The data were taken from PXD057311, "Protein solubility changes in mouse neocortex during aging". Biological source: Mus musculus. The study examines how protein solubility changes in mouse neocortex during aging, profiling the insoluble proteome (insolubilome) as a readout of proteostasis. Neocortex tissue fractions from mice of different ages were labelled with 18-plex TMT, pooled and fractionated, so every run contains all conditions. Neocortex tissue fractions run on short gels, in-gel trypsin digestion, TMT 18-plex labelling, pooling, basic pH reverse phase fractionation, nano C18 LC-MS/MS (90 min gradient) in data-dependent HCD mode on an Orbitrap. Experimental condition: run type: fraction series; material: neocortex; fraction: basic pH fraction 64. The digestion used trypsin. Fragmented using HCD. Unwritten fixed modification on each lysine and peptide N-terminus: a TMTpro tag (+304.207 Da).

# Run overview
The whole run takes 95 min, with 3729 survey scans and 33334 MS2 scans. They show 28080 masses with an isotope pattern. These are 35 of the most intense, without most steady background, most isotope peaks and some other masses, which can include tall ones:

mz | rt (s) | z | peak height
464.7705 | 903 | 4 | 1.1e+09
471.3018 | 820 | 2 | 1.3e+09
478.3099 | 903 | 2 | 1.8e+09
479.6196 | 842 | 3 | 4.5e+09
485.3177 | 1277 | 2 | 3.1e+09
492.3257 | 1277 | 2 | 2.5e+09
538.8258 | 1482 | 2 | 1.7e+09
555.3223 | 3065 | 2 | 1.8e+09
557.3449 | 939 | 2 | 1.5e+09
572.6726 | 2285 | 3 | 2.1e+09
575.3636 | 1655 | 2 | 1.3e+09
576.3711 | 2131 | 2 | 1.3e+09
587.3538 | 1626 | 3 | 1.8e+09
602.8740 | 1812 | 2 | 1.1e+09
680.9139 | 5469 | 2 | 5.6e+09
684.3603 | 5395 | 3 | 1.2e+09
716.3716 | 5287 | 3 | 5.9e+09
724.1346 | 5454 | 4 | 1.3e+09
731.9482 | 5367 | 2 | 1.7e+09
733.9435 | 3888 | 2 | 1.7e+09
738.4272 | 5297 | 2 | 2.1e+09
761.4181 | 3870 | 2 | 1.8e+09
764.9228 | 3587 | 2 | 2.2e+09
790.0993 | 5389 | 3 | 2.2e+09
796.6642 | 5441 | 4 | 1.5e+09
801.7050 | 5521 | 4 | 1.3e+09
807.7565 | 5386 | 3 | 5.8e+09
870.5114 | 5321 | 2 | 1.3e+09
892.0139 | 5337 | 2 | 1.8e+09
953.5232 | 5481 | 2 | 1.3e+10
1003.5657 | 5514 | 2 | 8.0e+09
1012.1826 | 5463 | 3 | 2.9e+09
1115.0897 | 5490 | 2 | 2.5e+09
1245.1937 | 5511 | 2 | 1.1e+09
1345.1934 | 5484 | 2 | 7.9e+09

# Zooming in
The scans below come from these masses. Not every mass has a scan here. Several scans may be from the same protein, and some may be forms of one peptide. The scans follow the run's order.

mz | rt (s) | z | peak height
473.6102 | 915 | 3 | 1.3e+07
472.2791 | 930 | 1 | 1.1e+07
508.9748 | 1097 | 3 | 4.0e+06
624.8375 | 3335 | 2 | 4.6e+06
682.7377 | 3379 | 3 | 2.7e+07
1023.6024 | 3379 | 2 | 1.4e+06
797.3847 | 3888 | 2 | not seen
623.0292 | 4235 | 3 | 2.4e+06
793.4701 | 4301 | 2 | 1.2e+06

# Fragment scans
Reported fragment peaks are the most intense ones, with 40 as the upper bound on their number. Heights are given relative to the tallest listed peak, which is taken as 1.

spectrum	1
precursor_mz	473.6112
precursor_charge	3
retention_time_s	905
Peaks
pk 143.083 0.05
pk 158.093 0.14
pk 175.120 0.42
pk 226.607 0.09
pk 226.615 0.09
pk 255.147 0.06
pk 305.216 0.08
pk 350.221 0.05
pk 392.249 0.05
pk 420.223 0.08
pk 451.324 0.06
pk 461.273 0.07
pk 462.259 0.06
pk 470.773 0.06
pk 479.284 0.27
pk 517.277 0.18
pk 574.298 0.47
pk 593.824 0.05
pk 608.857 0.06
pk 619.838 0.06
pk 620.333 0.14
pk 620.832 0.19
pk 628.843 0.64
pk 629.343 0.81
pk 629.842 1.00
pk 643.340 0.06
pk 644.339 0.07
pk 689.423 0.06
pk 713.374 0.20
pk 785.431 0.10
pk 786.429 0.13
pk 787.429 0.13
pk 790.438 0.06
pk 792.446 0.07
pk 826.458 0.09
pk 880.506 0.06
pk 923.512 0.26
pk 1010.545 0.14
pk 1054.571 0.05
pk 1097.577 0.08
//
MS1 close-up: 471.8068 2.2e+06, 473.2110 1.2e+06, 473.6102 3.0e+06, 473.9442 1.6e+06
Ion assignments: 175.120 = y(1), 420.223 = y(4), 517.277 = y(5), 574.298 = y(6), 470.773 = y(9)++, 392.249 = b(1), 479.284 = b(2), 689.423 = b(4), 158.093 = y(1)-NH3, 713.374 = y(7)-NH3, 826.458 = y(8)-NH3, 923.512 = y(9)-NH3, 462.259 = y(9)-NH3++, 1010.545 = y(10)-NH3, 461.273 = b(2)-H2O, 305.216 = cleaved tag
Best hit: SSPLRGPGTSR
Conf.: 99%
Next best: -

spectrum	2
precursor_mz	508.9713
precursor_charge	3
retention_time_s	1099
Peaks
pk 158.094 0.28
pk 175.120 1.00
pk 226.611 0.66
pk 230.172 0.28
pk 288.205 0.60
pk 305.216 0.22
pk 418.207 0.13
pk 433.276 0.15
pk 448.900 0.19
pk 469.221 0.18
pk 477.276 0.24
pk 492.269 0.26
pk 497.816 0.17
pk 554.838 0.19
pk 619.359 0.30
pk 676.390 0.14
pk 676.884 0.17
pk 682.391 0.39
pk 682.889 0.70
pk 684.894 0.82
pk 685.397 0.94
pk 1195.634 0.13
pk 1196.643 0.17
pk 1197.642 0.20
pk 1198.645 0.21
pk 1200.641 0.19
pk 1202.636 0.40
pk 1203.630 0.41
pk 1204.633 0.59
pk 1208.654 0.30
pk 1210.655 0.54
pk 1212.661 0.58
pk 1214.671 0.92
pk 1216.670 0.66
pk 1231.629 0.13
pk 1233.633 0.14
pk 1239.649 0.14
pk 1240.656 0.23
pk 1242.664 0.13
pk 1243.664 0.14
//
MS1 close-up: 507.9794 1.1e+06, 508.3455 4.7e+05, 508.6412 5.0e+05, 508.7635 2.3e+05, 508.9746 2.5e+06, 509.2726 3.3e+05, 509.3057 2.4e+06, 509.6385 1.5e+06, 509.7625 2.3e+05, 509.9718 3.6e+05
Ion assignments: 175.120 = y(1), 288.205 = y(2), 433.276 = b(1), 497.816 = b(3)++, 554.838 = b(4)++, 619.359 = b(5)++, 158.094 = y(1)-NH3, 305.216 = cleaved tag
Best hit: QEKNELR
Conf.: 90%
Next best: -

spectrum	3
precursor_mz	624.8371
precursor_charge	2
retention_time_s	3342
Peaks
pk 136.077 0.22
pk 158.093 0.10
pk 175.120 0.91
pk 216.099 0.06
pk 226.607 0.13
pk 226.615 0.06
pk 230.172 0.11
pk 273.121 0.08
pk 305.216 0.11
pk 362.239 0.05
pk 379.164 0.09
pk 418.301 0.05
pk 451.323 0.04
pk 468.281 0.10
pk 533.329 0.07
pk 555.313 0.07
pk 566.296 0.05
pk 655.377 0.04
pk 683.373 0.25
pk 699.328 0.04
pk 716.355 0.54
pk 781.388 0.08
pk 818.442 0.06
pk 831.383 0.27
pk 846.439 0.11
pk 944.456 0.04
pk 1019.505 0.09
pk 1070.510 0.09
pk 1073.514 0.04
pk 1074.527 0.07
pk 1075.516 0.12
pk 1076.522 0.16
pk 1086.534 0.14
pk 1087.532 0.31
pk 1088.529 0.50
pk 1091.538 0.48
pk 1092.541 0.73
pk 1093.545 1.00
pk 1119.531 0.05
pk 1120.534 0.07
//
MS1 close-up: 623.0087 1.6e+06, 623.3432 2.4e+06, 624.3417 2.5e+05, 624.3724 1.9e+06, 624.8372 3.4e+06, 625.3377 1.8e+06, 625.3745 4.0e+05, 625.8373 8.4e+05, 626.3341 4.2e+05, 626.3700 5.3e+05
Ion assignments: 175.120 = y(1), 566.296 = y(4), 781.388 = y(6), 468.281 = b(1), 555.313 = b(2), 683.373 = b(3), 846.439 = b(4), 158.093 = y(1)-NH3, 273.121 = y(2)-NH3, 655.377 = a(3), 818.442 = a(4), 379.164 = internal SQY, 136.077 = Imm-Y, 305.216 = cleaved tag
Best hit: YSQYLDR
Conf.: 99%
Next best: -

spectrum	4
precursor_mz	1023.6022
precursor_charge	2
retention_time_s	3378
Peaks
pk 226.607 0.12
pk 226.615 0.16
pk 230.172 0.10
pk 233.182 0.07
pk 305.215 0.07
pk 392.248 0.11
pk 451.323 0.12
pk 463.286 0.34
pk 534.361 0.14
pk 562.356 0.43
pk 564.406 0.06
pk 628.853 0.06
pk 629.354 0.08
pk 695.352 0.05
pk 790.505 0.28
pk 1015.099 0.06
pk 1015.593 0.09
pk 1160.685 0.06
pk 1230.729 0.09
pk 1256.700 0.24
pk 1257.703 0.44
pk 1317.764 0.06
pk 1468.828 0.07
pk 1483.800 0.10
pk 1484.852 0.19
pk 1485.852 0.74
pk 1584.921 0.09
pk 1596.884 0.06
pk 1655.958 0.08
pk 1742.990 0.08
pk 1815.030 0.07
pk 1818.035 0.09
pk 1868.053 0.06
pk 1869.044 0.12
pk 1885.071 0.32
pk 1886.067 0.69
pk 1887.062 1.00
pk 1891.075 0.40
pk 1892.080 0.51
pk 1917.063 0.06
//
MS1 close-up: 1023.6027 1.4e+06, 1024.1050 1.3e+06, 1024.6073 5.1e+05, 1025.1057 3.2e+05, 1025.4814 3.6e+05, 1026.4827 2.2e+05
Ion assignments: 451.323 = y(1), 564.406 = y(2), 790.505 = y(4), 1484.852 = y(11), 392.248 = b(1), 463.286 = b(2), 562.356 = b(3), 1256.700 = b(10), 628.853 = b(10)++, 534.361 = a(3), 305.215 = cleaved tag, 629.354 = b(10)++ isotope
Best hit: SAVPASPARDPELK
Conf.: 90%
Next best: -

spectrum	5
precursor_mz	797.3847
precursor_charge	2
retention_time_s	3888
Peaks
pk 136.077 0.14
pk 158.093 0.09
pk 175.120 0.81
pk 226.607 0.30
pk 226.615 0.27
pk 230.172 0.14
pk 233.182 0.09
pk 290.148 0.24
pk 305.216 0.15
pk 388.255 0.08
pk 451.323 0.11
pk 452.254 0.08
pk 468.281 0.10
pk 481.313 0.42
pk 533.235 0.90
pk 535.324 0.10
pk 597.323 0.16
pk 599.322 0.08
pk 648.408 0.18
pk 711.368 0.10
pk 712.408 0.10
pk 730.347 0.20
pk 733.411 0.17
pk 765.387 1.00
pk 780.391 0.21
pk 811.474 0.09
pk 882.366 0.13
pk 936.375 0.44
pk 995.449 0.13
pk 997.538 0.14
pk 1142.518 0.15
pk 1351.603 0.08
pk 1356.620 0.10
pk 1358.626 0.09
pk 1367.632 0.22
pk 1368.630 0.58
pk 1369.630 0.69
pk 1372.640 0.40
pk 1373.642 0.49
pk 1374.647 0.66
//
Ion assignments: 175.120 = y(1), 290.148 = y(2), 533.235 = y(4), 882.366 = y(7), 995.449 = y(8), 1142.518 = y(9), 452.254 = b(1), 599.322 = b(2), 712.408 = b(3), 158.093 = y(1)-NH3, 535.324 = b(2)-CH4SO, 648.408 = b(3)-CH4SO, 811.474 = b(4)-CH4SO, 997.538 = b(6)-CH4SO, 765.387 = precursor-CH4SO++, 136.077 = Imm-Y, 305.216 = cleaved tag
Best hit: M[Oxidation]FLYADNEDR
Conf.: 99%
Next best: -

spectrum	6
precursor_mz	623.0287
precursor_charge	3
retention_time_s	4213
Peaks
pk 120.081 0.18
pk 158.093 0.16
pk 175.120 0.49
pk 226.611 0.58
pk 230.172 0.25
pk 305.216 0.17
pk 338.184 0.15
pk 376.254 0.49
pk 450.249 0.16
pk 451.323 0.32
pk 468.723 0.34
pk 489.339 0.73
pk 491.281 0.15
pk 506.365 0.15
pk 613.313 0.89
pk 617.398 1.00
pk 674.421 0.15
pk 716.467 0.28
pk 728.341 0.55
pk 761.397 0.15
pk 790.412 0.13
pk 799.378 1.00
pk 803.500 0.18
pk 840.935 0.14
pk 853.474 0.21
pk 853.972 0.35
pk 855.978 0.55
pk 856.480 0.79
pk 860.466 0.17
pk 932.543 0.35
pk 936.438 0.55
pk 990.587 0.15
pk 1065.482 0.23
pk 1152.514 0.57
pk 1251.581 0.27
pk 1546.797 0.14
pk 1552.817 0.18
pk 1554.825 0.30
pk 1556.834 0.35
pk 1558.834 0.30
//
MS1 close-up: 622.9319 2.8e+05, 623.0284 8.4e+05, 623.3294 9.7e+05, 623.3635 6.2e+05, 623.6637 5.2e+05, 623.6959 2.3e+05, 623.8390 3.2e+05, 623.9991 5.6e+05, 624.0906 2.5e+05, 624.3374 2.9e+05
Ion assignments: 451.323 = y(1), 990.587 = y(6), 491.281 = b(2), 761.397 = b(4)-NH3, 860.466 = b(5)-NH3, 305.216 = cleaved tag
Best hit: GEMRVPEEALK
Conf.: 90%
Next best: -
Further peaks fit a co-eluting peptide: ALQVSEHADYAGFR (3+, m/z 623.33): 175.120 = y(1), 450.249 = y(4), 489.339 = b(2), 613.313 = y(5), 617.398 = b(3), 716.467 = b(4), 728.341 = y(6), 799.378 = y(7), 803.500 = b(5), 932.543 = b(6), 936.438 = y(8), 1065.482 = y(9), 1152.514 = y(10), 1251.581 = y(11)

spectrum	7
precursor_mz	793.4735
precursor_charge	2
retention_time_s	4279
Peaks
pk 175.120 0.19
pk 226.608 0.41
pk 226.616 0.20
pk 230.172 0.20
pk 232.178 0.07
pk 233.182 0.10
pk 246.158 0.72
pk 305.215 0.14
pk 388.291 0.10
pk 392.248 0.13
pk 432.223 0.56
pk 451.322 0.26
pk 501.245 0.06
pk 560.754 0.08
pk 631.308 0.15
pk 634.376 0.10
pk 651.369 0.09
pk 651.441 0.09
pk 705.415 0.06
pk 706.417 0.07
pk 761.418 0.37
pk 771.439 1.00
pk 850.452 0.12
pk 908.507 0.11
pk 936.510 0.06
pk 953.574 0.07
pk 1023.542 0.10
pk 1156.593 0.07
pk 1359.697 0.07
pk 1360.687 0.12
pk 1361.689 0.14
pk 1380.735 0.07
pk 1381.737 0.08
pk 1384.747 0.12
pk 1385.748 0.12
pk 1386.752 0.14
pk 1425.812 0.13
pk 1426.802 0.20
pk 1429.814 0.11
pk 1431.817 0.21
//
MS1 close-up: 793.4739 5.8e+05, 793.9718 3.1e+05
Ion assignments: 451.322 = y(1), 651.441 = y(3), 392.248 = b(1), 634.376 = b(3), 705.415 = b(4), 305.215 = cleaved tag
Best hit: SLEATESIK
Conf.: 90%
Next best: -

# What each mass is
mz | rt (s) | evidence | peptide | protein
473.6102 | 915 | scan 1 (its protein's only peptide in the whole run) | SSPLRGPGTSR | Mobp (rests on one peptide)
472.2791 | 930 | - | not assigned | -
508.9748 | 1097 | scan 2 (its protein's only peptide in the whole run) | QEKNELR | Wdr47 (rests on one peptide)
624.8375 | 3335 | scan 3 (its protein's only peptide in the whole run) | YSQYLDR | Sart3 (rests on one peptide)
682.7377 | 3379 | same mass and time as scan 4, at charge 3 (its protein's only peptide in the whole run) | SAVPASPARDPELK | Dmac1 (rests on one peptide)
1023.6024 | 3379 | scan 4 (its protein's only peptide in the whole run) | SAVPASPARDPELK | Dmac1 (rests on one peptide)
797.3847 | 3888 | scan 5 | M[Oxidation]FLYADNEDR | Vta1
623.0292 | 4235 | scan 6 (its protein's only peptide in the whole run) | GEMRVPEEALK | Cep170 (rests on one peptide)
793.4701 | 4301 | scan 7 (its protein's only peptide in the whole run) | SLEATESIK | Ripor2 (rests on one peptide)